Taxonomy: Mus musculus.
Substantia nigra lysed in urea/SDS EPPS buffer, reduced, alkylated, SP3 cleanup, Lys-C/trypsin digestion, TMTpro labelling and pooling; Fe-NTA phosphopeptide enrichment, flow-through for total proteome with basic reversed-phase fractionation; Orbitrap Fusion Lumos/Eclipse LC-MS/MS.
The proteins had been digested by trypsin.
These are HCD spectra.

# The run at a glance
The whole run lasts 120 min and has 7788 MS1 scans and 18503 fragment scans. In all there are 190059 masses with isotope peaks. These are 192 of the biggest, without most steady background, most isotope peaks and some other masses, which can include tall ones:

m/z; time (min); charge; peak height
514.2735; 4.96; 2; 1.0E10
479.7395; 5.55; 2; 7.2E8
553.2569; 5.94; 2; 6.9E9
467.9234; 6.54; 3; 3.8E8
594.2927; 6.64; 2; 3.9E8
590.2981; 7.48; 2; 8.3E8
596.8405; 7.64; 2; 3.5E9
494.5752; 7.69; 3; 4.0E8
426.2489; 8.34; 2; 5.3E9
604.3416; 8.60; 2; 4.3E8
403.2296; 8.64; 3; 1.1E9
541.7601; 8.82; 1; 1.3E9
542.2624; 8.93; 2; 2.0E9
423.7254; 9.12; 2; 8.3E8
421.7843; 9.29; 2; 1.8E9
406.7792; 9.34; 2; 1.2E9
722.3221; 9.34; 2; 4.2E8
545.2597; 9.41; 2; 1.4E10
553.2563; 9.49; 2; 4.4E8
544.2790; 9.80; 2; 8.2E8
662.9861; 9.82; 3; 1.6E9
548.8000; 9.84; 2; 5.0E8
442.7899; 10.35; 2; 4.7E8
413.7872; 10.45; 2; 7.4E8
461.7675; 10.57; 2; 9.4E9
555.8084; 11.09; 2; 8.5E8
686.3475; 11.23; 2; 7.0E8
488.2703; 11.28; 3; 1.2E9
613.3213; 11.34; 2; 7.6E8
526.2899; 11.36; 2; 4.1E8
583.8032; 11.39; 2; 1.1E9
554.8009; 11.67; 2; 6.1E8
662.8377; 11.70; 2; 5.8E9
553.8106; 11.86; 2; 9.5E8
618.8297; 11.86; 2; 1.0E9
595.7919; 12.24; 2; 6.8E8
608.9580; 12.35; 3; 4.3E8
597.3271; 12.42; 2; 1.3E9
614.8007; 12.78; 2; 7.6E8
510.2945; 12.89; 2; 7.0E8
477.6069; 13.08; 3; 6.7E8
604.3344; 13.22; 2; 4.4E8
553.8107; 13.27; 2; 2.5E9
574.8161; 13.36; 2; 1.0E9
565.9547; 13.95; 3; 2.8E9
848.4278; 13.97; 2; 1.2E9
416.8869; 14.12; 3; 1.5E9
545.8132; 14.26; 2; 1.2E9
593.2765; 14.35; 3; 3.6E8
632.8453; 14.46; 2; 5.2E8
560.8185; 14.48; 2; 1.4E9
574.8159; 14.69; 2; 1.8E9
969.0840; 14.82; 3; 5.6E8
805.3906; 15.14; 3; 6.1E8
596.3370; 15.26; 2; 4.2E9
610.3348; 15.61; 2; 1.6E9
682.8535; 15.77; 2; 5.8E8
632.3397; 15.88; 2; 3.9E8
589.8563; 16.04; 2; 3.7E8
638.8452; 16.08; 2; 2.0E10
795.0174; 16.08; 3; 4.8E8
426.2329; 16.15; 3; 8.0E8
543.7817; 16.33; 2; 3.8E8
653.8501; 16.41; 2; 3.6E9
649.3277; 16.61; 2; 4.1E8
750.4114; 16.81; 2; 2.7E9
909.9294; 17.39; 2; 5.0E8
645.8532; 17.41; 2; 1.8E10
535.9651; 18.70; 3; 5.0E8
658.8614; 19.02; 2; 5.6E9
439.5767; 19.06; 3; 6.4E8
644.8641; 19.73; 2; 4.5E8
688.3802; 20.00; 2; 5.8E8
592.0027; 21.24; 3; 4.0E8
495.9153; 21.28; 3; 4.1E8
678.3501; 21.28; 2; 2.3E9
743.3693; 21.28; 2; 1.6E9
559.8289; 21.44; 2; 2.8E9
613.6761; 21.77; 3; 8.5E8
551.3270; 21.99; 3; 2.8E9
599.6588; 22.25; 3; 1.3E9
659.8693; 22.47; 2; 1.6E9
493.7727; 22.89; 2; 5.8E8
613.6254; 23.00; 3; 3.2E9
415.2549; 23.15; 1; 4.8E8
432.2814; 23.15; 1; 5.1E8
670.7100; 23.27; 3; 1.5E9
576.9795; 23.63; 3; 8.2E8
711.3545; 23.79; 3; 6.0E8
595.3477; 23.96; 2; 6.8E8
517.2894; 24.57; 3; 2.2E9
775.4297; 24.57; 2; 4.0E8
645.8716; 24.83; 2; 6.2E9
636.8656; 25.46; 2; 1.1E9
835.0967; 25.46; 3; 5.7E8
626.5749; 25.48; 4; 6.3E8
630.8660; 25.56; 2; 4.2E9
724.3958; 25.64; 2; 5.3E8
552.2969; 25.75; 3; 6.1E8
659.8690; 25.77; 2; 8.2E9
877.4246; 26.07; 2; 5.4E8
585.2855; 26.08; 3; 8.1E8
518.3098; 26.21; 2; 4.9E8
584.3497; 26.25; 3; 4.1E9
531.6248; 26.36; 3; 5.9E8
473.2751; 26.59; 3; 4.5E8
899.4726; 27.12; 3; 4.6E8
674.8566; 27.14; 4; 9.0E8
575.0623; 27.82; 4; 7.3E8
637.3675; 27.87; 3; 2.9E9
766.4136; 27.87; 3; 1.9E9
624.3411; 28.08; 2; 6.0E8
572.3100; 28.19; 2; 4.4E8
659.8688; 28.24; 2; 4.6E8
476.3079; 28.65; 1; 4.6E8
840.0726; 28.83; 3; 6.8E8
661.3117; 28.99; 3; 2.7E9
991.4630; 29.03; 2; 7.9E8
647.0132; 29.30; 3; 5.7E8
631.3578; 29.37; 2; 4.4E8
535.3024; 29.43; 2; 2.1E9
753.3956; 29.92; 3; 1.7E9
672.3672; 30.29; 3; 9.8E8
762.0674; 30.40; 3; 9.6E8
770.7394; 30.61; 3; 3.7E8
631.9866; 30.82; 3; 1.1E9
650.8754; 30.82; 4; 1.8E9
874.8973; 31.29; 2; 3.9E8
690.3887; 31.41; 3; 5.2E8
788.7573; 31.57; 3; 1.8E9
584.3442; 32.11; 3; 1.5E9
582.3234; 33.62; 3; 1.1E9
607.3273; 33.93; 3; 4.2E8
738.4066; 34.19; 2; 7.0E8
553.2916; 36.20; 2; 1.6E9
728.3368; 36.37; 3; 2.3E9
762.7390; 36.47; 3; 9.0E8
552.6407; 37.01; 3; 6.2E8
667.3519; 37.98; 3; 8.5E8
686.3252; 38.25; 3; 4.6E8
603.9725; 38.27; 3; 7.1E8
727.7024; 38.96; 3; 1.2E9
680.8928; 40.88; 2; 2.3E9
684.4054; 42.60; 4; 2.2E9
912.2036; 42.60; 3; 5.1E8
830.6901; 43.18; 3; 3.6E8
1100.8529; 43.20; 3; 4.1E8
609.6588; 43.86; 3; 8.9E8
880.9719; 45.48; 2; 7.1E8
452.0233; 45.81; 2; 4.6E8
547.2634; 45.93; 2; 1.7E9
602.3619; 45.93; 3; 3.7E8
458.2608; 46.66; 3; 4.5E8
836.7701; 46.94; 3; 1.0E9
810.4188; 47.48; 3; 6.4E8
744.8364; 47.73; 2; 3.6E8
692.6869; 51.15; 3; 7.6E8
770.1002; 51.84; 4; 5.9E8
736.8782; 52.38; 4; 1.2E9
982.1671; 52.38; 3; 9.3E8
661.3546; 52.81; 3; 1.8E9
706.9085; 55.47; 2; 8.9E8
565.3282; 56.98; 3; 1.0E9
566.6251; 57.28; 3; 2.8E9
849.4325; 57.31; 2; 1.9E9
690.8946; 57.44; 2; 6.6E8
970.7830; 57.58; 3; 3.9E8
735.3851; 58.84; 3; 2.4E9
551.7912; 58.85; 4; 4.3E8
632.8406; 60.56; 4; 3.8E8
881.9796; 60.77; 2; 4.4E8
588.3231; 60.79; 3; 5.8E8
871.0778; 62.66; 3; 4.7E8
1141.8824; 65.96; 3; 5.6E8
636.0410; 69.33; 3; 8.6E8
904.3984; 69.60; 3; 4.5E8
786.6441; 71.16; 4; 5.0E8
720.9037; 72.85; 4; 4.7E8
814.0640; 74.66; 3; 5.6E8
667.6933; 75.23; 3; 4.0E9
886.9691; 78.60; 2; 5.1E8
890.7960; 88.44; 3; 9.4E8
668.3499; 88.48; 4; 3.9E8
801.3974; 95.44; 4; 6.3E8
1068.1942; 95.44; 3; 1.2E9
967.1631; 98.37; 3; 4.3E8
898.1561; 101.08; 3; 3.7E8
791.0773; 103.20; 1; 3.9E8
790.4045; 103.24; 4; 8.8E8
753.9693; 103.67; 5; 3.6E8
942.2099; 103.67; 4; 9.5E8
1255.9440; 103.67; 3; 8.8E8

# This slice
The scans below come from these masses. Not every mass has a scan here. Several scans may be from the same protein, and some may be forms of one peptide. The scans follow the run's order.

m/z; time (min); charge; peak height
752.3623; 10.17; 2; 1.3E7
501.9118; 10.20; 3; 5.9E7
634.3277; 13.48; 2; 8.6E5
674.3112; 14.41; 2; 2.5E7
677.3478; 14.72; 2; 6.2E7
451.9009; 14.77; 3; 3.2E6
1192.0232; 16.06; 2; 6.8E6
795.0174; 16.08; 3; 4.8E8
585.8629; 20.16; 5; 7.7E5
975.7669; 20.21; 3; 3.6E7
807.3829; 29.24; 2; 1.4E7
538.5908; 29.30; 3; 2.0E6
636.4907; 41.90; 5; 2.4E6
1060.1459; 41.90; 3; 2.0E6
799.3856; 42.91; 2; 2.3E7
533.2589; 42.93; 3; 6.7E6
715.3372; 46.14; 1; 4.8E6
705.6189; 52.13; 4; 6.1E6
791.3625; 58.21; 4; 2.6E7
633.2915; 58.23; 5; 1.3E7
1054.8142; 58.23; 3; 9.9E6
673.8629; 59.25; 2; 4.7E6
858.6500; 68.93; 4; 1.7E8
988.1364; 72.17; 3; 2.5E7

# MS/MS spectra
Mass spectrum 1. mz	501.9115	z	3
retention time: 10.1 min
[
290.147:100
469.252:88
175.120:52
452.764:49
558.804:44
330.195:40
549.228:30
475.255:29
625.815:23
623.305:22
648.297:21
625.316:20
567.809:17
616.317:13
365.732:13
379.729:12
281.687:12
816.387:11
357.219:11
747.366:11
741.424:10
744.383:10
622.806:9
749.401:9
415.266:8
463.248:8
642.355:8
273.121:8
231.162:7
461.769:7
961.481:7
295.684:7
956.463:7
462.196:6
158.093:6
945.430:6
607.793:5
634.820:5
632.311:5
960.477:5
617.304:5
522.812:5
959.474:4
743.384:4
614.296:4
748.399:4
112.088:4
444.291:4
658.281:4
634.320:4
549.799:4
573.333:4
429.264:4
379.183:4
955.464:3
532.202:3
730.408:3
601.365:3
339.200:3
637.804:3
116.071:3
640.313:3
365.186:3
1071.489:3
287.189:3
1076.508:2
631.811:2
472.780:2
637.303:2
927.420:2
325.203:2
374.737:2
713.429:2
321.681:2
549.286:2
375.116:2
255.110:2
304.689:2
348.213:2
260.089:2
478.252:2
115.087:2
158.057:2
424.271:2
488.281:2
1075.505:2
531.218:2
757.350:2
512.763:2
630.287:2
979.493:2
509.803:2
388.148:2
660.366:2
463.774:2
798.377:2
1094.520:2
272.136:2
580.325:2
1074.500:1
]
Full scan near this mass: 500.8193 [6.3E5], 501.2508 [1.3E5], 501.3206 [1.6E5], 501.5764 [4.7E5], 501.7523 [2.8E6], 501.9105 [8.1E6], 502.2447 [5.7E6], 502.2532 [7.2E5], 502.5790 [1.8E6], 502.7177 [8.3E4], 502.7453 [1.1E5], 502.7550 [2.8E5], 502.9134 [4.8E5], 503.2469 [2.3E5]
Peptide matches:
- [TMTpro]-RES[Phospho]VVSGDDR (confidence 0.99)
Source protein: Microtubule-associated protein 1B (Map1b, P14873)
Peaks accounted for:
175.120 y(1) +R
290.147 y(2) +D
462.196 y(4) +GD
549.228 y(5) +S
648.297 y(6) +V
747.366 y(7) +V
231.162 b(1)++ +[TMTpro]-R
295.684 b(2)++ +E
379.183 b(3)++ +S[Phospho]
478.252 b(5)++ +VV
607.793 b(8)++ +SGD
158.093 y(1)-NH3
272.136 y(2)-H2O
273.121 y(2)-NH3
388.148 y(3)-NH3
531.218 y(5)-H2O
532.202 y(5)-NH3
630.287 y(6)-H2O
365.186 y(7)-H2O++
816.387 y(8)-H3PO4
945.430 y(9)-H3PO4
573.333 b(2)-NH3
330.195 b(3)-H3PO4++
379.729 b(4)-H3PO4++
429.264 b(5)-H3PO4++
472.780 b(6)-H3PO4++
512.763 b(6)-H2O++
558.804 b(8)-H3PO4++
616.317 b(9)-H3PO4++
469.252 p-H3PO4+++
260.089 SGD internal
375.116 SGDD internal
112.088 R-NH3 immonium

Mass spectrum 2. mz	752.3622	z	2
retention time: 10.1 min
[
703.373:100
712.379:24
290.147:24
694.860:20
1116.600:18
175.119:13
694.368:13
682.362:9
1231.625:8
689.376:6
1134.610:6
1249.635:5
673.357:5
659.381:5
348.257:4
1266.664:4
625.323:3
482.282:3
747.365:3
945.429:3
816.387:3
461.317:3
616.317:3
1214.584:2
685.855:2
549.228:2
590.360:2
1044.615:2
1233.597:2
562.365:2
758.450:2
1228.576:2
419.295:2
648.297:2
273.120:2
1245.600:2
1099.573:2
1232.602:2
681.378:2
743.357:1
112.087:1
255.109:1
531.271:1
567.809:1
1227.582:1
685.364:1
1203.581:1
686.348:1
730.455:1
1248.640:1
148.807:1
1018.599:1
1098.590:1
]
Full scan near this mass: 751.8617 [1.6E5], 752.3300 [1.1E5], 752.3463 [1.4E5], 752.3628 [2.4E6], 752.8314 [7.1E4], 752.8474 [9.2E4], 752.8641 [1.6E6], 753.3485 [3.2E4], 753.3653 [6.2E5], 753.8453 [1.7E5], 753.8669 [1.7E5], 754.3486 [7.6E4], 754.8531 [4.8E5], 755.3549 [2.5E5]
The same neutral mass as scan 1, at another charge and at about the same time. Shared peaks include that scan's y(1), y(2), y(5), y(6) and y(7).
Peptide matches:
- [TMTpro]-RES[Phospho]VVSGDDR (confidence 0.99)
Source protein: Microtubule-associated protein 1B (Map1b, P14873)
Peaks accounted for:
175.119 y(1) +R
290.147 y(2) +D
549.228 y(5) +SGD
648.297 y(6) +V
747.365 y(7) +V
461.317 b(1) +[TMTpro]-R
590.360 b(2) +E
1214.584 b(8)
273.120 y(2)-NH3
816.387 y(8)-H3PO4
945.429 y(9)-H3PO4
659.381 b(3)-H3PO4
758.450 b(4)-H3PO4
1116.600 b(8)-H3PO4
1231.625 b(9)-H3PO4
616.317 b(9)-H3PO4++
562.365 a(2)
703.373 p-H3PO4++
743.357 p-H2O++
112.087 R-NH3 immonium

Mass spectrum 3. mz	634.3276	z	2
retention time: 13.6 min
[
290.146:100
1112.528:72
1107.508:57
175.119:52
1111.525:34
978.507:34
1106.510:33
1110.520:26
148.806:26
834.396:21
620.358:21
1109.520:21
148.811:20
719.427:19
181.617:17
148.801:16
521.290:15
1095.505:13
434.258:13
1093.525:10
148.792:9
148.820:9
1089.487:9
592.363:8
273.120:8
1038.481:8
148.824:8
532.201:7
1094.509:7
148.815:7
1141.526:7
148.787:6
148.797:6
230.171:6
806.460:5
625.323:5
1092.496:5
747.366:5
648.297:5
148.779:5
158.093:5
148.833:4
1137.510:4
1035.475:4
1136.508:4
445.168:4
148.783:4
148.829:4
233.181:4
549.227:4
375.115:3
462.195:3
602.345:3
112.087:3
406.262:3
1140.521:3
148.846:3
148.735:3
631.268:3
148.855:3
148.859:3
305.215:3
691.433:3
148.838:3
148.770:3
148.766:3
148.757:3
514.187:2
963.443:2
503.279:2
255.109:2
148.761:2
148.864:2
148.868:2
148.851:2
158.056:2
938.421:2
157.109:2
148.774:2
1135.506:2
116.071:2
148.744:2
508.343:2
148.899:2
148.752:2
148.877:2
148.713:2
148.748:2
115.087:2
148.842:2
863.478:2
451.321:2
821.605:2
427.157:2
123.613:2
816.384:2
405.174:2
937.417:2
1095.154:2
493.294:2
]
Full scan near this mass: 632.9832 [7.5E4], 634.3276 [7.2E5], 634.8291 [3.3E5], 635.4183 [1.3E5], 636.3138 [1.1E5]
Against scan 2, the neutral mass is about 236.07 Da lighter. The peaks in common include that scan's y(1), y(2), y(5), y(6) and y(7). Shifted by that mass: scan 2's b(8) to 978.507 (b(7) here).
Peptide matches:
- [TMTpro]-ESVVSGDDR (confidence 0.99)
Source protein: Microtubule-associated protein 1B (Map1b, P14873)
Peaks accounted for:
175.119 y(1) +R
290.146 y(2) +D
405.174 y(3) +D
462.195 y(4) +G
549.227 y(5) +S
648.297 y(6) +V
747.366 y(7) +V
834.396 y(8) +S
434.258 b(1) +[TMTpro]-E
521.290 b(2) +S
620.358 b(3) +V
719.427 b(4) +V
806.460 b(5) +S
863.478 b(6) +G
978.507 b(7) +D
157.109 y(1)-H2O
158.093 y(1)-NH3
273.120 y(2)-NH3
445.168 y(4)-NH3
532.201 y(5)-NH3
631.268 y(6)-NH3
816.384 y(8)-H2O
503.279 b(2)-H2O
602.345 b(3)-H2O
406.262 a(1)
493.294 a(2)
592.363 a(3)
691.433 a(4)
625.323 p-H2O++
375.115 SGDD internal
112.087 R-NH3 immonium
305.215 intact tag

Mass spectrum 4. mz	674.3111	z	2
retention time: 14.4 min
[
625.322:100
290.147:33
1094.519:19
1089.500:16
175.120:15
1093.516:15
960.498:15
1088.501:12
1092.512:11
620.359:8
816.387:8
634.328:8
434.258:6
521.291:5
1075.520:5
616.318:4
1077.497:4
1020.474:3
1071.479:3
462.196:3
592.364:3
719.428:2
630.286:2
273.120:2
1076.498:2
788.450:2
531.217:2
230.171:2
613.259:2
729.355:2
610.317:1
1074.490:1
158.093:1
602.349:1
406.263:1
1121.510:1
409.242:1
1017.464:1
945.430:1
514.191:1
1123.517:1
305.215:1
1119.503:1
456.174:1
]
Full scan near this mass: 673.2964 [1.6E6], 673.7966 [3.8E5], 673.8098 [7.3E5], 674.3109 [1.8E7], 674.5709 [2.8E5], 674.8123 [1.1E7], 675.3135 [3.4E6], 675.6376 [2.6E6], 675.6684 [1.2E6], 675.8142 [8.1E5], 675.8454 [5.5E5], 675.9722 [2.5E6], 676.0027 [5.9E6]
Against scan 3, this peptide measures about 79.97 Da heavier. Shared peaks include that scan's b(1), b(2), b(3), b(4), y(1), y(2) and y(4).
Peptide matches:
- [TMTpro]-ESVVS[Phospho]GDDR (confidence 0.99)
Source protein: Microtubule-associated protein 1B (Map1b, P14873)
Peaks accounted for:
175.120 y(1) +R
290.147 y(2) +D
462.196 y(4) +GD
434.258 b(1) +[TMTpro]-E
521.291 b(2) +S
620.359 b(3) +V
719.428 b(4) +V
158.093 y(1)-NH3
273.120 y(2)-NH3
531.217 y(5)-H3PO4
630.286 y(6)-H3PO4
729.355 y(7)-H3PO4
816.387 y(8)-H3PO4
602.349 b(3)-H2O
788.450 b(5)-H3PO4
960.498 b(7)-H3PO4
1075.520 b(8)-H3PO4
406.263 a(1)
592.364 a(3)
625.322 p-H3PO4++
305.215 intact tag

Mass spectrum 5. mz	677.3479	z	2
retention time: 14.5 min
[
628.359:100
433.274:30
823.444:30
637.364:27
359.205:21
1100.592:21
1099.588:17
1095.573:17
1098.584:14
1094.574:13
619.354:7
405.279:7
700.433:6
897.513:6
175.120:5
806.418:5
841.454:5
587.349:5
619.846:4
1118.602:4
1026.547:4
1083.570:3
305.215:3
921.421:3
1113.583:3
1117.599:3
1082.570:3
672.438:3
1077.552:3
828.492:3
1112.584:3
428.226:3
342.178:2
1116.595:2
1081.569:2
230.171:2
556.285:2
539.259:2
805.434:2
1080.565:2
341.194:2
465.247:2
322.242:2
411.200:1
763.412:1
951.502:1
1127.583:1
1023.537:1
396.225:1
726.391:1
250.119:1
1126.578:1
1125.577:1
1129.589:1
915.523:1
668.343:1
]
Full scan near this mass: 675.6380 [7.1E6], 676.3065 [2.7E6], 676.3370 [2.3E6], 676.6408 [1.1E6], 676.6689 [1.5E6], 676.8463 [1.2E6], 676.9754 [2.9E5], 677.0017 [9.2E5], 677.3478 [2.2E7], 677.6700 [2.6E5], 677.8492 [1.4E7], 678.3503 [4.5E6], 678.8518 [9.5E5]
Peptide matches:
- [TMTpro]-QPGIQS[Phospho]PSR (confidence 0.99)
Source protein: Microtubule-associated protein 1B (Map1b, P14873)
Peaks accounted for:
175.120 y(1) +R
359.205 y(3) +PS
921.421 y(8)
433.274 b(1) +[TMTpro]-Q
587.349 b(3) +PG
700.433 b(4) +I
828.492 b(5) +Q
341.194 y(3)-H2O
342.178 y(3)-NH3
428.226 y(4)-H3PO4
556.285 y(5)-H3PO4
726.391 y(7)-H3PO4
823.444 y(8)-H3PO4
897.513 b(6)-H3PO4
405.279 a(1)
672.438 a(4)
628.359 p-H3PO4++
668.343 p-H2O++
396.225 PGIQ internal
305.215 intact tag

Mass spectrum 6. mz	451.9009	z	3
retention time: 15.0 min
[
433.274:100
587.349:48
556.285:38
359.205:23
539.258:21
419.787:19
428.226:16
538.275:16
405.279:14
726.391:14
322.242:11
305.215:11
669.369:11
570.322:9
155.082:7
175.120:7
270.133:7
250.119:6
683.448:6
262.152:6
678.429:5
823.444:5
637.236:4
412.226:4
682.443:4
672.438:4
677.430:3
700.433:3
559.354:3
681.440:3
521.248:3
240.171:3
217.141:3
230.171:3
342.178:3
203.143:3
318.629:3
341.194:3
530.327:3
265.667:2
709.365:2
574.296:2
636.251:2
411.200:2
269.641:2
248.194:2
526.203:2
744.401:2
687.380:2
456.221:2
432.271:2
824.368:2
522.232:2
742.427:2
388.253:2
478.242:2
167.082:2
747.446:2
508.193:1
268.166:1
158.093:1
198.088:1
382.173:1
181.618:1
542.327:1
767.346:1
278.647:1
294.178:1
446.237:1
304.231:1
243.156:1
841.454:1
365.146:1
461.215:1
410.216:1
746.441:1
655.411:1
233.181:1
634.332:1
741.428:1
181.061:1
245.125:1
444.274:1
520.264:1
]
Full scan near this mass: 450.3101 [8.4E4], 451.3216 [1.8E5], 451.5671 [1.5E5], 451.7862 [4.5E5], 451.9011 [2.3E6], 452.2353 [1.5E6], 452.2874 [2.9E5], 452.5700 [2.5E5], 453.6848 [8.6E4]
The same neutral mass as scan 5, at another charge and at about the same time. Shared peaks include that scan's b(1), b(3), b(4), y(1) and y(3).
Peptide matches:
- [TMTpro]-QPGIQS[Phospho]PSR (confidence 0.99)
Source protein: Microtubule-associated protein 1B (Map1b, P14873)
Peaks accounted for:
175.120 y(1) +R
262.152 y(2) +S
359.205 y(3) +P
526.203 y(4) +S[Phospho]
767.346 y(6) +IQ
824.368 y(7) +G
461.215 y(8)++ +P
433.274 b(1) +[TMTpro]-Q
530.327 b(2) +P
587.349 b(3) +G
700.433 b(4) +I
158.093 y(1)-NH3
245.125 y(2)-NH3
341.194 y(3)-H2O
342.178 y(3)-NH3
428.226 y(4)-H3PO4
508.193 y(4)-H2O
556.285 y(5)-H3PO4
636.251 y(5)-H2O
637.236 y(5)-NH3
278.647 y(5)-H3PO4++
318.629 y(5)-H2O++
669.369 y(6)-H3PO4
726.391 y(7)-H3PO4
823.444 y(8)-H3PO4
412.226 y(8)-H3PO4++
570.322 b(3)-NH3
405.279 a(1)
559.354 a(3)
672.438 a(4)
155.082 PG internal
268.166 PGI internal
305.215 intact tag

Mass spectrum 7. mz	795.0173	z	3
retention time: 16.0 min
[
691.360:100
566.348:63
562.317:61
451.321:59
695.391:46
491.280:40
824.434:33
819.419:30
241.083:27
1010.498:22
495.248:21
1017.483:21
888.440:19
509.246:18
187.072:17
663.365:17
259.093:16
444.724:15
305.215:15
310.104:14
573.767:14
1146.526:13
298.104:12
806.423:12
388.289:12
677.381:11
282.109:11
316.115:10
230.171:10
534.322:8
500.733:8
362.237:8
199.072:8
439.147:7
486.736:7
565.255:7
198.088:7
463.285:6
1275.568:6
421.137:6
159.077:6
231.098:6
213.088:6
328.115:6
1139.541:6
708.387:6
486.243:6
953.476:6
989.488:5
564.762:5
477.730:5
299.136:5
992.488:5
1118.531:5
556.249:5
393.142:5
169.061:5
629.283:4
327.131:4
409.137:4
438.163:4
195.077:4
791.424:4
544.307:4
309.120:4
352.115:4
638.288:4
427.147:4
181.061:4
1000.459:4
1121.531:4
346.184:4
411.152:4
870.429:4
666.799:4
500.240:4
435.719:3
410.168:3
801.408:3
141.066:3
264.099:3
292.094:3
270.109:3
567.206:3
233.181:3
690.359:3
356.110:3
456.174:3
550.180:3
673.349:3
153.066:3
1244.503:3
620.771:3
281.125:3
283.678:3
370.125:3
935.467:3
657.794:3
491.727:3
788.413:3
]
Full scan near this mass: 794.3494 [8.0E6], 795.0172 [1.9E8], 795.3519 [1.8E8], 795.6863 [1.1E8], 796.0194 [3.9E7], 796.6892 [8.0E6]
Peptide matches:
- [TMTpro]-GEAEQS[Phospho]EEEGEEEDK[TMTpro] (confidence 0.99)
Source protein: Microtubule-associated protein 1B (Map1b, P14873)
Peaks accounted for:
451.321 y(1) +K[TMTpro]
566.348 y(2) +D
283.678 y(2)++
695.391 y(3) +E
824.434 y(4) +E
953.476 y(5) +E
1010.498 y(6) +G
1139.541 y(7) +E
362.237 b(1) +[TMTpro]-G
491.280 b(2) +E
562.317 b(3) +A
691.360 b(4) +E
819.419 b(5) +Q
1244.503 b(8) +S[Phospho]EE
677.381 y(3)-H2O
806.423 y(4)-H2O
935.467 y(5)-H2O
992.488 y(6)-H2O
1121.531 y(7)-H2O
544.307 b(3)-H2O
673.349 b(4)-H2O
801.408 b(5)-H2O
888.440 b(6)-H3PO4
1017.483 b(7)-H3PO4
1146.526 b(8)-H3PO4
1275.568 b(9)-H3PO4
463.285 a(2)
534.322 a(3)
663.365 a(4)
791.424 a(5)
159.077 EG-CO internal
169.061 EG-H2O internal
187.072 EG internal
231.098 EE-CO internal
241.083 EE-H2O internal
259.093 EE internal
298.104 EEG-H2O internal
316.115 EEG internal
305.215 intact tag

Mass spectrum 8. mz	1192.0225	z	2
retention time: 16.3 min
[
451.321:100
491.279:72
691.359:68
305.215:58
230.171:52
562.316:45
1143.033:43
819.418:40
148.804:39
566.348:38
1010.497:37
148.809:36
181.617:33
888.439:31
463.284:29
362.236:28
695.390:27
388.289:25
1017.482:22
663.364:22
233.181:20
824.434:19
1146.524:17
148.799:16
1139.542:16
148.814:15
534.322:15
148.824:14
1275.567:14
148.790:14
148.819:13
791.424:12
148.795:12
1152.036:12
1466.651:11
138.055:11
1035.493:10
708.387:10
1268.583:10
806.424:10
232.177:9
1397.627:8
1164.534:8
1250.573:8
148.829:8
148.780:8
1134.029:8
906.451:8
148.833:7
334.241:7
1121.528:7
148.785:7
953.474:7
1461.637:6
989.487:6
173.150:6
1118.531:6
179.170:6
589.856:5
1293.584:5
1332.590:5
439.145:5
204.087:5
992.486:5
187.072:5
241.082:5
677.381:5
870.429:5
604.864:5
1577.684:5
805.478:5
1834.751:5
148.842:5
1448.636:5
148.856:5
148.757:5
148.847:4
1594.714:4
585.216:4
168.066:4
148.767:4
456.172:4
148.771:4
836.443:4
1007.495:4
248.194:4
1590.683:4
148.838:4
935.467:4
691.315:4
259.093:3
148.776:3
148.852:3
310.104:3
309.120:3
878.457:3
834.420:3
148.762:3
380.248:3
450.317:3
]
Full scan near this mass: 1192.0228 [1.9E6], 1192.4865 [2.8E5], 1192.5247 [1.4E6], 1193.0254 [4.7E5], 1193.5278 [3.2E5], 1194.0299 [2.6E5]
Same neutral mass as scan 7, at another charge and at about the same time. The peaks in common include scan 7's b(5), y(1), y(2), y(3), y(4), y(5), y(6) and y(7).
Peptide matches:
- [TMTpro]-GEAEQS[Phospho]EEEGEEEDK[TMTpro] (confidence 0.99)
Source protein: Microtubule-associated protein 1B (Map1b, P14873)
Peaks accounted for:
451.321 y(1) +K[TMTpro]
566.348 y(2) +D
695.390 y(3) +E
824.434 y(4) +E
953.474 y(5) +E
1010.497 y(6) +G
1139.542 y(7) +E
1268.583 y(8) +E
1397.627 y(9) +E
362.236 b(1) +[TMTpro]-G
491.279 b(2) +E
562.316 b(3) +A
691.359 b(4) +E
819.418 b(5) +Q
677.381 y(3)-H2O
806.424 y(4)-H2O
935.467 y(5)-H2O
992.486 y(6)-H2O
1121.528 y(7)-H2O
1250.573 y(8)-H2O
1466.651 y(10)-H3PO4
1594.714 y(11)-H3PO4
888.439 b(6)-H3PO4
1017.482 b(7)-H3PO4
1146.524 b(8)-H3PO4
1275.567 b(9)-H3PO4
1332.590 b(10)-H3PO4
1461.637 b(11)-H3PO4
1590.683 b(12)-H3PO4
1834.751 b(14)-H3PO4
334.241 a(1)
463.284 a(2)
534.322 a(3)
663.364 a(4)
791.424 a(5)
1143.033 p-H3PO4++
187.072 EG internal
241.082 EE-H2O internal
259.093 EE internal
305.215 intact tag

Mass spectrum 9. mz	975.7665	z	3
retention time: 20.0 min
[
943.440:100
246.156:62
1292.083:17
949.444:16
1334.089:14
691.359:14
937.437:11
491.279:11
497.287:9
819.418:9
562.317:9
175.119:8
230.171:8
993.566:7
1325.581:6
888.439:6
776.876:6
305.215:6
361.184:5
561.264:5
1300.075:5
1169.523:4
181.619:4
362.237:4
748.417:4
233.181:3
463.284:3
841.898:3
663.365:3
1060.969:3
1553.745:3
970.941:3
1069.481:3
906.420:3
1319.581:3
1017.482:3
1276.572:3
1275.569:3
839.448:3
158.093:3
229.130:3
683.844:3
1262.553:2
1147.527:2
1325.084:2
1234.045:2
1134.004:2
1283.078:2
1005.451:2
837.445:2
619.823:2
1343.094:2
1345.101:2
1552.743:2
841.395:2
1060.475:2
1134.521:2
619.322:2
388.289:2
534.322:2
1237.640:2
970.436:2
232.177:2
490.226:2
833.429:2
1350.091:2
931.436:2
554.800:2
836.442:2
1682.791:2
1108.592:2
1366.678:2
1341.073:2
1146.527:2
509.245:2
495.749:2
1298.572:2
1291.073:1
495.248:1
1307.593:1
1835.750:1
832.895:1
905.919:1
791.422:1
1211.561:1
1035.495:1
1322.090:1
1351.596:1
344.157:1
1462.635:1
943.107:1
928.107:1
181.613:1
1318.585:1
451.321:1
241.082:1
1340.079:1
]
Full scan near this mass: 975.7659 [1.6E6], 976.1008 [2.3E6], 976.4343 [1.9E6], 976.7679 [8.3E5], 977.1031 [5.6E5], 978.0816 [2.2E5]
Relative to scan 8, this peptide measures about 542.25 Da heavier. The peaks in common include that scan's b(1), b(2), b(3), b(4) and b(5). Moved by the same mass: that scan's y(1) to 993.566 (y(6) here), y(2) to 1108.592 (y(7) here), y(3) to 1237.640 (y(8) here), y(4) to 1366.678 (y(9) here), y(6) to 1552.743 (y(11) here).
Peptide matches:
- [TMTpro]-GEAEQS[Phospho]EEEGEEEDK[TMTpro]AEDAR (confidence 0.99)
Source protein: Microtubule-associated protein 1B (Map1b, P14873)
Peaks accounted for:
175.119 y(1) +R
246.156 y(2) +A
361.184 y(3) +D
490.226 y(4) +E
561.264 y(5) +A
993.566 y(6) +K[TMTpro]
497.287 y(6)++
1108.592 y(7) +D
554.800 y(7)++
1237.640 y(8) +E
619.322 y(8)++
1366.678 y(9) +E
683.844 y(9)++
1552.743 y(11) +GE
776.876 y(11)++
841.395 y(12)++ +E
905.919 y(13)++ +E
970.436 y(14)++ +E
362.237 b(1) +[TMTpro]-G
491.279 b(2) +E
562.317 b(3) +A
691.359 b(4) +E
819.418 b(5) +Q
158.093 y(1)-NH3
229.130 y(2)-NH3
344.157 y(3)-NH3
888.439 b(6)-H3PO4
1017.482 b(7)-H3PO4
1146.527 b(8)-H3PO4
1275.569 b(9)-H3PO4
463.284 a(2)
534.322 a(3)
663.365 a(4)
791.422 a(5)
943.107 p-H3PO4+++
748.417 EDK[TMTpro]A internal
305.215 intact tag
619.823 y(8)++ iso1
841.898 y(12)++ iso1
970.941 y(14)++ iso1
1276.572 b(9)-H3PO4 iso1
1553.745 y(11) iso1

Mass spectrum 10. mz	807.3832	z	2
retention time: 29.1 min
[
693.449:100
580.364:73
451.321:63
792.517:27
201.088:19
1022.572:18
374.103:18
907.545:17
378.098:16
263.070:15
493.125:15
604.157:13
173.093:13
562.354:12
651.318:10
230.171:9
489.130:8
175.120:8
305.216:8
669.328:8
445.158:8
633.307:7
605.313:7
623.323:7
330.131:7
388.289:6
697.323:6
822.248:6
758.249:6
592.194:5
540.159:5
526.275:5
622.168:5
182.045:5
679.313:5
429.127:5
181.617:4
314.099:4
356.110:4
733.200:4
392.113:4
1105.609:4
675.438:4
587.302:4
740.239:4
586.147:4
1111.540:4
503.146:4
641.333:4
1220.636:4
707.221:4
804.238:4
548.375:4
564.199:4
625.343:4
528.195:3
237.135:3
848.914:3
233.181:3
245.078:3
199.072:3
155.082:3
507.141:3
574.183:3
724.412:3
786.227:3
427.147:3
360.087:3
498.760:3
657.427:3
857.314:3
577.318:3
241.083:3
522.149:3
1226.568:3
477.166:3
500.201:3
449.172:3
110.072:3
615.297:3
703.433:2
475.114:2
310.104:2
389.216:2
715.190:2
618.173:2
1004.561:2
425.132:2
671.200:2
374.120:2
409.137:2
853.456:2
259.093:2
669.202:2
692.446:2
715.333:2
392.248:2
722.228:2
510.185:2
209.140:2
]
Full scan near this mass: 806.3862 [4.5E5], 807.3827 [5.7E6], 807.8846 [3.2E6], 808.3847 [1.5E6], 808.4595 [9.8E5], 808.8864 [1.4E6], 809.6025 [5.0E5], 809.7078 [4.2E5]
Peptide matches:
- AEEDM[Oxidation]DDVLEK[TMTpro] (confidence 0.99)
Source protein: Microtubule-associated protein 1B (Map1b, P14873)
Peaks accounted for:
451.321 y(1) +K[TMTpro]
580.364 y(2) +E
693.449 y(3) +L
792.517 y(4) +V
907.545 y(5) +D
1022.572 y(6) +D
201.088 b(2) +AE
330.131 b(3) +E
445.158 b(4) +D
592.194 b(5) +M[Oxidation]
707.221 b(6) +D
822.248 b(7) +D
562.354 y(2)-H2O
675.438 y(3)-H2O
1004.561 y(6)-H2O
1105.609 y(7)-CH4SO
1220.636 y(8)-CH4SO
427.147 b(4)-H2O
528.195 b(5)-CH4SO
574.183 b(5)-H2O
758.249 b(7)-CH4SO
804.238 b(7)-H2O
857.314 b(8)-CH4SO
173.093 a(2)
564.199 a(5)
241.083 EE-H2O internal
245.078 ED internal
259.093 EE internal
263.070 DM[Oxidation] internal
356.110 EED-H2O internal
374.103 EDM[Oxidation]-H2O internal
374.120 EED internal
378.098 DM[Oxidation]D internal
392.113 EDM[Oxidation] internal
477.166 M[Oxidation]DDV internal
493.125 DM[Oxidation]DD internal
507.141 EDM[Oxidation]D internal
305.216 intact tag

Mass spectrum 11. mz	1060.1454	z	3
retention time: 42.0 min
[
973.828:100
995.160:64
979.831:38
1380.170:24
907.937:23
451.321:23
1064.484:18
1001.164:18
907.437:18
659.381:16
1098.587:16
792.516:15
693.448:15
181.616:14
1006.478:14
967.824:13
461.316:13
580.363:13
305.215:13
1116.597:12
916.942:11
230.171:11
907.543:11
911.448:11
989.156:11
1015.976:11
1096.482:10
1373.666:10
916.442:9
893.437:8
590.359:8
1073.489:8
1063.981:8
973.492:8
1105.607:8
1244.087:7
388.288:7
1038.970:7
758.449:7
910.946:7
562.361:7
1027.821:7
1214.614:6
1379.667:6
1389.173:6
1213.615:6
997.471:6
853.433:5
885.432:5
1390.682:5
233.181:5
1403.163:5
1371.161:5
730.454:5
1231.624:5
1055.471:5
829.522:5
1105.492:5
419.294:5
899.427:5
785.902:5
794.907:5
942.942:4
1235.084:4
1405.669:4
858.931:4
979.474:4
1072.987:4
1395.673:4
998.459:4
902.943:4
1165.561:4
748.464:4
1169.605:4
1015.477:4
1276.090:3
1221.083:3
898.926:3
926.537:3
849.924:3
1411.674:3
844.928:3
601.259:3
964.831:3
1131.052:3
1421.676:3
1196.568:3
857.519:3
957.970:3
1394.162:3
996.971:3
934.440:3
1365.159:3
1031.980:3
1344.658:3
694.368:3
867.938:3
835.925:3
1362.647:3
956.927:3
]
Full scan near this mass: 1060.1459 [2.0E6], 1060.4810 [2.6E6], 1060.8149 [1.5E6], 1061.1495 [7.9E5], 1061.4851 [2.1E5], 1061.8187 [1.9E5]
Compared with scan 10, this peptide measures about 1564.66 Da heavier. The peaks in common include scan 10's y(1), y(2), y(3), y(4) and y(5).
Peptide matches:
- [TMTpro]-RES[Phospho]VVS[Phospho]GDDRAEEDM[Oxidation]DDVLEK[TMTpro] (confidence 0.99)
Source protein: Microtubule-associated protein 1B (Map1b, P14873)
Peaks accounted for:
451.321 y(1) +K[TMTpro]
580.363 y(2) +E
693.448 y(3) +L
792.516 y(4) +V
907.543 y(5) +D
1169.605 y(7) +M[Oxidation]D
885.432 y(12)++
942.942 y(13)++ +D
461.316 b(1) +[TMTpro]-R
590.359 b(2) +E
1105.607 y(7)-CH4SO
1395.673 y(9)-H2O
853.433 y(12)-CH4SO++
910.946 y(13)-CH4SO++
934.440 y(13)-NH3++
659.381 b(3)-H3PO4
758.449 b(4)-H3PO4
857.519 b(5)-H3PO4
1196.568 b(8)-H3PO4
562.361 a(2)
305.215 intact tag
911.448 y(13)-CH4SO++ iso1

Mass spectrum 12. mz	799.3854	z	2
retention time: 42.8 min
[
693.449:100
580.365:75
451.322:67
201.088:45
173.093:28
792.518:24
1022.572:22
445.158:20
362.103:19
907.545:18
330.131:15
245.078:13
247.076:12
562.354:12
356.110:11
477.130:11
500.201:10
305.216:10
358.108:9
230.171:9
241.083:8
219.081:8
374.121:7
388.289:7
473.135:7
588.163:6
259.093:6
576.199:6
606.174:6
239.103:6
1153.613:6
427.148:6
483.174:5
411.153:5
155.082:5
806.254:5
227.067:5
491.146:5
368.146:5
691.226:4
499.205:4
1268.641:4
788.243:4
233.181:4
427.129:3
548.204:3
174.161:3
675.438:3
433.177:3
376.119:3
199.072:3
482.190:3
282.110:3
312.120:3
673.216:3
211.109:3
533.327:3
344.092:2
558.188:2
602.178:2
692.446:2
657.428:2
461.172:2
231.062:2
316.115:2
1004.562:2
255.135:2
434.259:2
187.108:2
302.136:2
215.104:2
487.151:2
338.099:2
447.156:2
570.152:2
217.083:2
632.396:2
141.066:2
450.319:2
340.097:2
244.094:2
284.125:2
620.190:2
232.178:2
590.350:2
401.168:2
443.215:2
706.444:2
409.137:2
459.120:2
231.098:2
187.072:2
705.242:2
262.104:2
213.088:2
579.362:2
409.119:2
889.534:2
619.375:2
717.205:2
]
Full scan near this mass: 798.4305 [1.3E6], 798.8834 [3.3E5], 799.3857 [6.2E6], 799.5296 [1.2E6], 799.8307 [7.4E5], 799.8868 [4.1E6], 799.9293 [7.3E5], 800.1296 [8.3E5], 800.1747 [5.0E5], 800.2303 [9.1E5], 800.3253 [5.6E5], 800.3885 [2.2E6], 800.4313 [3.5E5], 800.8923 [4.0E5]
Relative to scan 10, the neutral mass is about 16.00 Da lighter. Shared peaks include scan 10's b(3), b(4), y(1), y(2), y(3), y(4), y(5) and y(6). Moved by the same mass: that scan's b(5) to 576.199, b(6) to 691.226, b(7) to 806.254.
Peptide matches:
- AEEDMDDVLEK[TMTpro] (confidence 0.99)
Source protein: Microtubule-associated protein 1B (Map1b, P14873)
Peaks accounted for:
451.322 y(1) +K[TMTpro]
580.365 y(2) +E
693.449 y(3) +L
792.518 y(4) +V
907.545 y(5) +D
1022.572 y(6) +D
1153.613 y(7) +M
1268.641 y(8) +D
201.088 b(2) +AE
330.131 b(3) +E
445.158 b(4) +D
576.199 b(5) +M
691.226 b(6) +D
806.254 b(7) +D
562.354 y(2)-H2O
675.438 y(3)-H2O
889.534 y(5)-H2O
1004.562 y(6)-H2O
312.120 b(3)-H2O
427.148 b(4)-H2O
558.188 b(5)-H2O
673.216 b(6)-H2O
788.243 b(7)-H2O
173.093 a(2)
302.136 a(3)
548.204 a(5)
187.108 DV-CO internal
215.104 DV internal
217.083 ED-CO internal
219.081 DM-CO internal
227.067 ED-H2O internal
231.062 DD internal
231.098 EE-CO internal
241.083 EE-H2O internal
245.078 ED internal
247.076 DM internal
259.093 EE internal
356.110 EED-H2O internal
358.108 EDM-H2O internal
362.103 DMD internal
374.121 EED internal
376.119 EDM internal
443.215 DDVL internal
461.172 MDDV internal
477.130 DMDD internal
491.146 EDMD internal
305.216 intact tag

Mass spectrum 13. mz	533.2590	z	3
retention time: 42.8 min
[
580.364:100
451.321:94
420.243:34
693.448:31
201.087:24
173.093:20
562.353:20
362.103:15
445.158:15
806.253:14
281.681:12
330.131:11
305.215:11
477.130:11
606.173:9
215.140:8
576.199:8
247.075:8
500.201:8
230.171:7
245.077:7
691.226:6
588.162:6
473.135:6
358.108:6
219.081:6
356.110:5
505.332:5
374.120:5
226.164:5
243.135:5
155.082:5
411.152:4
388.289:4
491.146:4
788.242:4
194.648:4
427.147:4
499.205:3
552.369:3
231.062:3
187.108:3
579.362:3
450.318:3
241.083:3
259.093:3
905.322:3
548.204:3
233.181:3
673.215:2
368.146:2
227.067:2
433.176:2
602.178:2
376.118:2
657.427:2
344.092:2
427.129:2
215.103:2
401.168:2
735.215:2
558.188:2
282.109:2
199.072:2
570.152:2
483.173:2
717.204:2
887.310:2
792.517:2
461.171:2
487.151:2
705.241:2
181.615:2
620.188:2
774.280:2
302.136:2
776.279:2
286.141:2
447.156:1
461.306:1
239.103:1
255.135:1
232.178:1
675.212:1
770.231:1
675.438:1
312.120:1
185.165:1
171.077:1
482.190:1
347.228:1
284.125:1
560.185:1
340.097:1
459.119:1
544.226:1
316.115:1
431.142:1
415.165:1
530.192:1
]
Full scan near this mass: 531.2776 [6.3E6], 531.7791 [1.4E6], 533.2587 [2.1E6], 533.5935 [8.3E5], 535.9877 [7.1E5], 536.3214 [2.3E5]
The same neutral mass as scan 12, at another charge and at about the same time. Recurring here: scan 12's b(4), b(5), b(6), b(7), y(1), y(2), y(3) and y(4).
Peptide matches:
- AEEDMDDVLEK[TMTpro] (confidence 0.99)
Source protein: Microtubule-associated protein 1B (Map1b, P14873)
Peaks accounted for:
451.321 y(1) +K[TMTpro]
226.164 y(1)++
580.364 y(2) +E
693.448 y(3) +L
347.228 y(3)++
792.517 y(4) +V
201.087 b(2) +AE
330.131 b(3) +E
445.158 b(4) +D
576.199 b(5) +M
691.226 b(6) +D
806.253 b(7) +D
905.322 b(8) +V
562.353 y(2)-H2O
281.681 y(2)-H2O++
675.438 y(3)-H2O
312.120 b(3)-H2O
427.147 b(4)-H2O
558.188 b(5)-H2O
673.215 b(6)-H2O
788.242 b(7)-H2O
887.310 b(8)-H2O
173.093 a(2)
302.136 a(3)
548.204 a(5)
187.108 DV-CO internal
215.103 DV internal
215.140 LE-CO internal
219.081 DM-CO internal
227.067 ED-H2O internal
231.062 DD internal
241.083 EE-H2O internal
243.135 LE internal
245.077 ED internal
247.075 DM internal
259.093 EE internal
356.110 EED-H2O internal
358.108 EDM-H2O internal
362.103 DMD internal
374.120 EED internal
376.118 EDM internal
461.171 MDDV internal
477.130 DMDD internal
491.146 EDMD internal
305.215 intact tag

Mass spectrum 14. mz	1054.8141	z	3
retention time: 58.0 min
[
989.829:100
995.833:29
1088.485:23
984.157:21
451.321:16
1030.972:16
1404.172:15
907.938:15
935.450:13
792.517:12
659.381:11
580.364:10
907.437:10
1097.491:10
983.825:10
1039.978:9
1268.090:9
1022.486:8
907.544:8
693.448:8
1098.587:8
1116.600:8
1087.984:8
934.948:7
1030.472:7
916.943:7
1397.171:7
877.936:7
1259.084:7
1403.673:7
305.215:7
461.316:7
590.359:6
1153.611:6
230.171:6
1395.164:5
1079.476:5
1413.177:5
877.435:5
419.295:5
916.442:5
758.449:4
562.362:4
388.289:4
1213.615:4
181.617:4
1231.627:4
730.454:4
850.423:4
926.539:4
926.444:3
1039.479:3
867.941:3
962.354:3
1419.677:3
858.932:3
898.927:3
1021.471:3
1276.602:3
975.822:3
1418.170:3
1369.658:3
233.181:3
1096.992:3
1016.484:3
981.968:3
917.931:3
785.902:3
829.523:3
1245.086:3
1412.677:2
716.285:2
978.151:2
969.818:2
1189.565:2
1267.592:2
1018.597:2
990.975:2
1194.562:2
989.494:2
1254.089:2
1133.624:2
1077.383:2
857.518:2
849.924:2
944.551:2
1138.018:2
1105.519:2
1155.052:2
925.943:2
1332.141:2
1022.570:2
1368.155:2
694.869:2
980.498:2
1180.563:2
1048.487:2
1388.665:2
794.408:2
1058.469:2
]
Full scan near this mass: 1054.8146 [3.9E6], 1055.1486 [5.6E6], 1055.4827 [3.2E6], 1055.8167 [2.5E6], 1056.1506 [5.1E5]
Relative to scan 11, this peptide measures about 15.99 Da lighter. The peaks in common include scan 11's b(1), b(2), y(1), y(2), y(3), y(4) and y(5). Shifted by that mass, divided by the ion's charge: scan 11's y(7) to 1153.611, y(12)++ to 877.435, y(13)++ to 934.948.
Peptide matches:
- [TMTpro]-RES[Phospho]VVS[Phospho]GDDRAEEDMDDVLEK[TMTpro] (confidence 0.99)
Source protein: Microtubule-associated protein 1B (Map1b, P14873)
Peaks accounted for:
451.321 y(1) +K[TMTpro]
580.364 y(2) +E
693.448 y(3) +L
792.517 y(4) +V
907.544 y(5) +D
1022.570 y(6) +D
1153.611 y(7) +M
877.435 y(12)++
934.948 y(13)++ +D
461.316 b(1) +[TMTpro]-R
590.359 b(2) +E
925.943 y(13)-H2O++
659.381 b(3)-H3PO4
758.449 b(4)-H3PO4
857.518 b(5)-H3PO4
562.362 a(2)
305.215 intact tag
877.936 y(12)++ iso1
926.444 y(13)-H2O++ iso1
935.450 y(13)++ iso1

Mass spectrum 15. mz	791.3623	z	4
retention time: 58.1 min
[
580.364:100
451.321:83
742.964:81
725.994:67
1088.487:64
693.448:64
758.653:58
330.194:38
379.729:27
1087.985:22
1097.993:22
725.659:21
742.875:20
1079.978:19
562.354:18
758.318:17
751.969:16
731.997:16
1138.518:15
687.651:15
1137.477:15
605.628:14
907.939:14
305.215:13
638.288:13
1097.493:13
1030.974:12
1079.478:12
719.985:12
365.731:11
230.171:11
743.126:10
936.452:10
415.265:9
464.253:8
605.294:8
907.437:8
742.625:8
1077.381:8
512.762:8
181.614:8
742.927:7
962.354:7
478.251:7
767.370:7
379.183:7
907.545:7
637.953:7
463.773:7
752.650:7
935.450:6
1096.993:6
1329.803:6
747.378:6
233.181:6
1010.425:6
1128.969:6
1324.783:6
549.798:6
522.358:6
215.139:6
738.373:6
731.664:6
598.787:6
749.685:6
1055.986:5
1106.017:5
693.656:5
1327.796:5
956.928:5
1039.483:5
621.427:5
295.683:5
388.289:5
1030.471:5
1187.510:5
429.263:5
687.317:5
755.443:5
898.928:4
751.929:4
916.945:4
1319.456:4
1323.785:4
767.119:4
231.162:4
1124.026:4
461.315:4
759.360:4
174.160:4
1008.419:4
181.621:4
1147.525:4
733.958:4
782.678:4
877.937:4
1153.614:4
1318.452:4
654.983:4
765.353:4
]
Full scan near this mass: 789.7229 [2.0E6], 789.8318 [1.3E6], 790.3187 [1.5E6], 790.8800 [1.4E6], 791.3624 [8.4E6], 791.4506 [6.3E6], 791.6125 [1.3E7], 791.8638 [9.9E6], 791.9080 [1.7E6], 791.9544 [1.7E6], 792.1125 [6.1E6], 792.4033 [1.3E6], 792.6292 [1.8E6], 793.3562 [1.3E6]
The same neutral mass as scan 14, at another charge and at about the same time. Shared peaks include that scan's b(1), y(1), y(2), y(3), y(5) and y(7).
Peptide matches:
- [TMTpro]-RES[Phospho]VVS[Phospho]GDDRAEEDMDDVLEK[TMTpro] (confidence 0.99)
Source protein: Microtubule-associated protein 1B (Map1b, P14873)
Peaks accounted for:
451.321 y(1) +K[TMTpro]
580.364 y(2) +E
693.448 y(3) +L
907.545 y(5) +DV
1153.614 y(7) +MD
461.315 b(1) +[TMTpro]-R
231.162 b(1)++
295.683 b(2)++ +E
379.183 b(3)++ +S[Phospho]
478.251 b(5)++ +VV
562.354 y(2)-H2O
330.194 b(3)-H3PO4++
379.729 b(4)-H3PO4++
429.263 b(5)-H3PO4++
512.762 b(6)-H3PO4++
598.787 b(8)-H3PO4++
305.215 intact tag

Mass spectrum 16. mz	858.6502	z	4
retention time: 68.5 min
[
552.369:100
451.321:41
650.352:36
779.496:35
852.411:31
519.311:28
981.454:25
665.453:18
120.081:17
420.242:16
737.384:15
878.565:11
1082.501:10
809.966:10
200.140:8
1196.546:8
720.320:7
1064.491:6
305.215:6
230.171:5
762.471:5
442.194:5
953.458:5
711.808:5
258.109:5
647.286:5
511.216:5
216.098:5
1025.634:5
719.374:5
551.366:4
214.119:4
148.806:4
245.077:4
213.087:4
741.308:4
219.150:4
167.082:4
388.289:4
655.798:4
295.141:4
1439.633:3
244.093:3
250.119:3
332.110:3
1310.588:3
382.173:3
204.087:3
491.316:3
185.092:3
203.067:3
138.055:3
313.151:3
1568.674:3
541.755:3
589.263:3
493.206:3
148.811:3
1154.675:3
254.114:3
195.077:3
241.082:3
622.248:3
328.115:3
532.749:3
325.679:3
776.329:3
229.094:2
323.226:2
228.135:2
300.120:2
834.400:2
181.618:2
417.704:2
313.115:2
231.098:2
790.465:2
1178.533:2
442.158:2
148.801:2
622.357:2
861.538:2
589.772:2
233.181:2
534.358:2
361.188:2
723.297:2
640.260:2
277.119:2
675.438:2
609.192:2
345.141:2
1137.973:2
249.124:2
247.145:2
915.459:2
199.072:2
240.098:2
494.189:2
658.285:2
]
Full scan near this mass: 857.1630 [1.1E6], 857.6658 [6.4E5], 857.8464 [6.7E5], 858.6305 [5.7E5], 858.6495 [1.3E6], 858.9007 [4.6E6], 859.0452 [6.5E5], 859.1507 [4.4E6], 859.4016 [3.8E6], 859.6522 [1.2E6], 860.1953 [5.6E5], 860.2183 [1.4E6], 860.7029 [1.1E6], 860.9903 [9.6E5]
Peptide matches:
- [TMTpro]-DVMSDETNNEETES[Phospho]PSQEFVNITK[TMTpro] (confidence 0.80)
- [TMTpro]-DVMSDETNNEETESPS[Phospho]QEFVNITK[TMTpro] (confidence 0.10)
- [TMTpro]-DVMSDETNNEET[Phospho]ESPSQEFVNITK[TMTpro] (confidence 0.05)
Source protein: Microtubule-associated protein 1B (Map1b, P14873)
Peaks accounted for (top candidate):
451.321 y(1) +K[TMTpro]
552.369 y(2) +T
665.453 y(3) +I
779.496 y(4) +N
878.565 y(5) +V
1025.634 y(6) +F
1154.675 y(7) +E
420.242 b(1) +[TMTpro]-D
519.311 b(2) +V
650.352 b(3) +M
737.384 b(4) +S
852.411 b(5) +D
981.454 b(6) +E
1082.501 b(7) +T
1196.546 b(8) +N
1310.588 b(9) +N
1439.633 b(10) +E
1568.674 b(11) +E
534.358 y(2)-H2O
762.471 y(4)-NH3
861.538 y(5)-NH3
719.374 b(4)-H2O
834.400 b(5)-H2O
1064.491 b(7)-H2O
1178.533 b(8)-H2O
491.316 a(2)
622.357 a(3)
953.458 a(6)
167.082 PS-H2O internal
185.092 PS internal
200.140 NI-CO internal
203.067 SD internal
213.087 ET-H2O internal
214.119 VN internal
216.098 TN internal
219.150 FV-CO internal
228.135 NI internal
229.094 NN internal
231.098 ET internal
240.098 QE-H2O internal
244.093 NE internal
245.077 DE internal
247.145 FV internal
249.124 EF-CO internal
258.109 QE internal
277.119 EF internal
295.141 PSQ-H2O internal
313.151 PSQ internal
332.110 SDE internal
345.141 ETN internal
361.188 FVN internal
442.194 PSQE internal
589.263 PSQEF internal
120.081 F immonium
305.215 intact tag

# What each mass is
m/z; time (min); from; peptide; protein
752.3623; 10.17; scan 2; [TMTpro]-RES[Phospho]VVSGDDR; Map1b
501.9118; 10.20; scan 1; [TMTpro]-RES[Phospho]VVSGDDR; Map1b
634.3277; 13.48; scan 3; [TMTpro]-ESVVSGDDR; Map1b
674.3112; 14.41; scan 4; [TMTpro]-ESVVS[Phospho]GDDR; Map1b
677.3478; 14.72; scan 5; [TMTpro]-QPGIQS[Phospho]PSR; Map1b
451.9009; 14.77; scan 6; [TMTpro]-QPGIQS[Phospho]PSR; Map1b
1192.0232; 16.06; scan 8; [TMTpro]-GEAEQS[Phospho]EEEGEEEDK[TMTpro]; Map1b
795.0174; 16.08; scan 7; [TMTpro]-GEAEQS[Phospho]EEEGEEEDK[TMTpro]; Map1b
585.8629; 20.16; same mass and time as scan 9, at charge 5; [TMTpro]-GEAEQS[Phospho]EEEGEEEDK[TMTpro]AEDAR; Map1b
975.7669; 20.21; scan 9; [TMTpro]-GEAEQS[Phospho]EEEGEEEDK[TMTpro]AEDAR; Map1b
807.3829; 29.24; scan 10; AEEDM[Oxidation]DDVLEK[TMTpro]; Map1b
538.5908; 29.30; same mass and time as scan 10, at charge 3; AEEDM[Oxidation]DDVLEK[TMTpro]; Map1b
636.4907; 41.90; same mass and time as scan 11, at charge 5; [TMTpro]-RES[Phospho]VVS[Phospho]GDDRAEEDM[Oxidation]DDVLEK[TMTpro]; Map1b
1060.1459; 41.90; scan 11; [TMTpro]-RES[Phospho]VVS[Phospho]GDDRAEEDM[Oxidation]DDVLEK[TMTpro]; Map1b
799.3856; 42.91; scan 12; AEEDMDDVLEK[TMTpro]; Map1b
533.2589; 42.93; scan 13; AEEDMDDVLEK[TMTpro]; Map1b
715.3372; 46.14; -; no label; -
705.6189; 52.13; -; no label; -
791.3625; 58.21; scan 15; [TMTpro]-RES[Phospho]VVS[Phospho]GDDRAEEDMDDVLEK[TMTpro]; Map1b
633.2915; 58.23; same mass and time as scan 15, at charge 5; [TMTpro]-RES[Phospho]VVS[Phospho]GDDRAEEDMDDVLEK[TMTpro]; Map1b
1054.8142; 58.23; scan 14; [TMTpro]-RES[Phospho]VVS[Phospho]GDDRAEEDMDDVLEK[TMTpro]; Map1b
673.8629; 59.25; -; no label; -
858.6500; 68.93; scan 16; [TMTpro]-DVMSDETNNEETES[Phospho]PSQEFVNITK[TMTpro] (site uncertain); Map1b
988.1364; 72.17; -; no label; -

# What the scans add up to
- Scans 1, 2, 3, 4, 5, 6, 7, 8, 9, 10, 11, 12, 13, 14, 15 and 16: 8 peptides of Microtubule-associated protein 1B (Map1b, P14873). These scans cover residues 987-1027, 1068-1076 and 1138-1161 of its 2464 residues.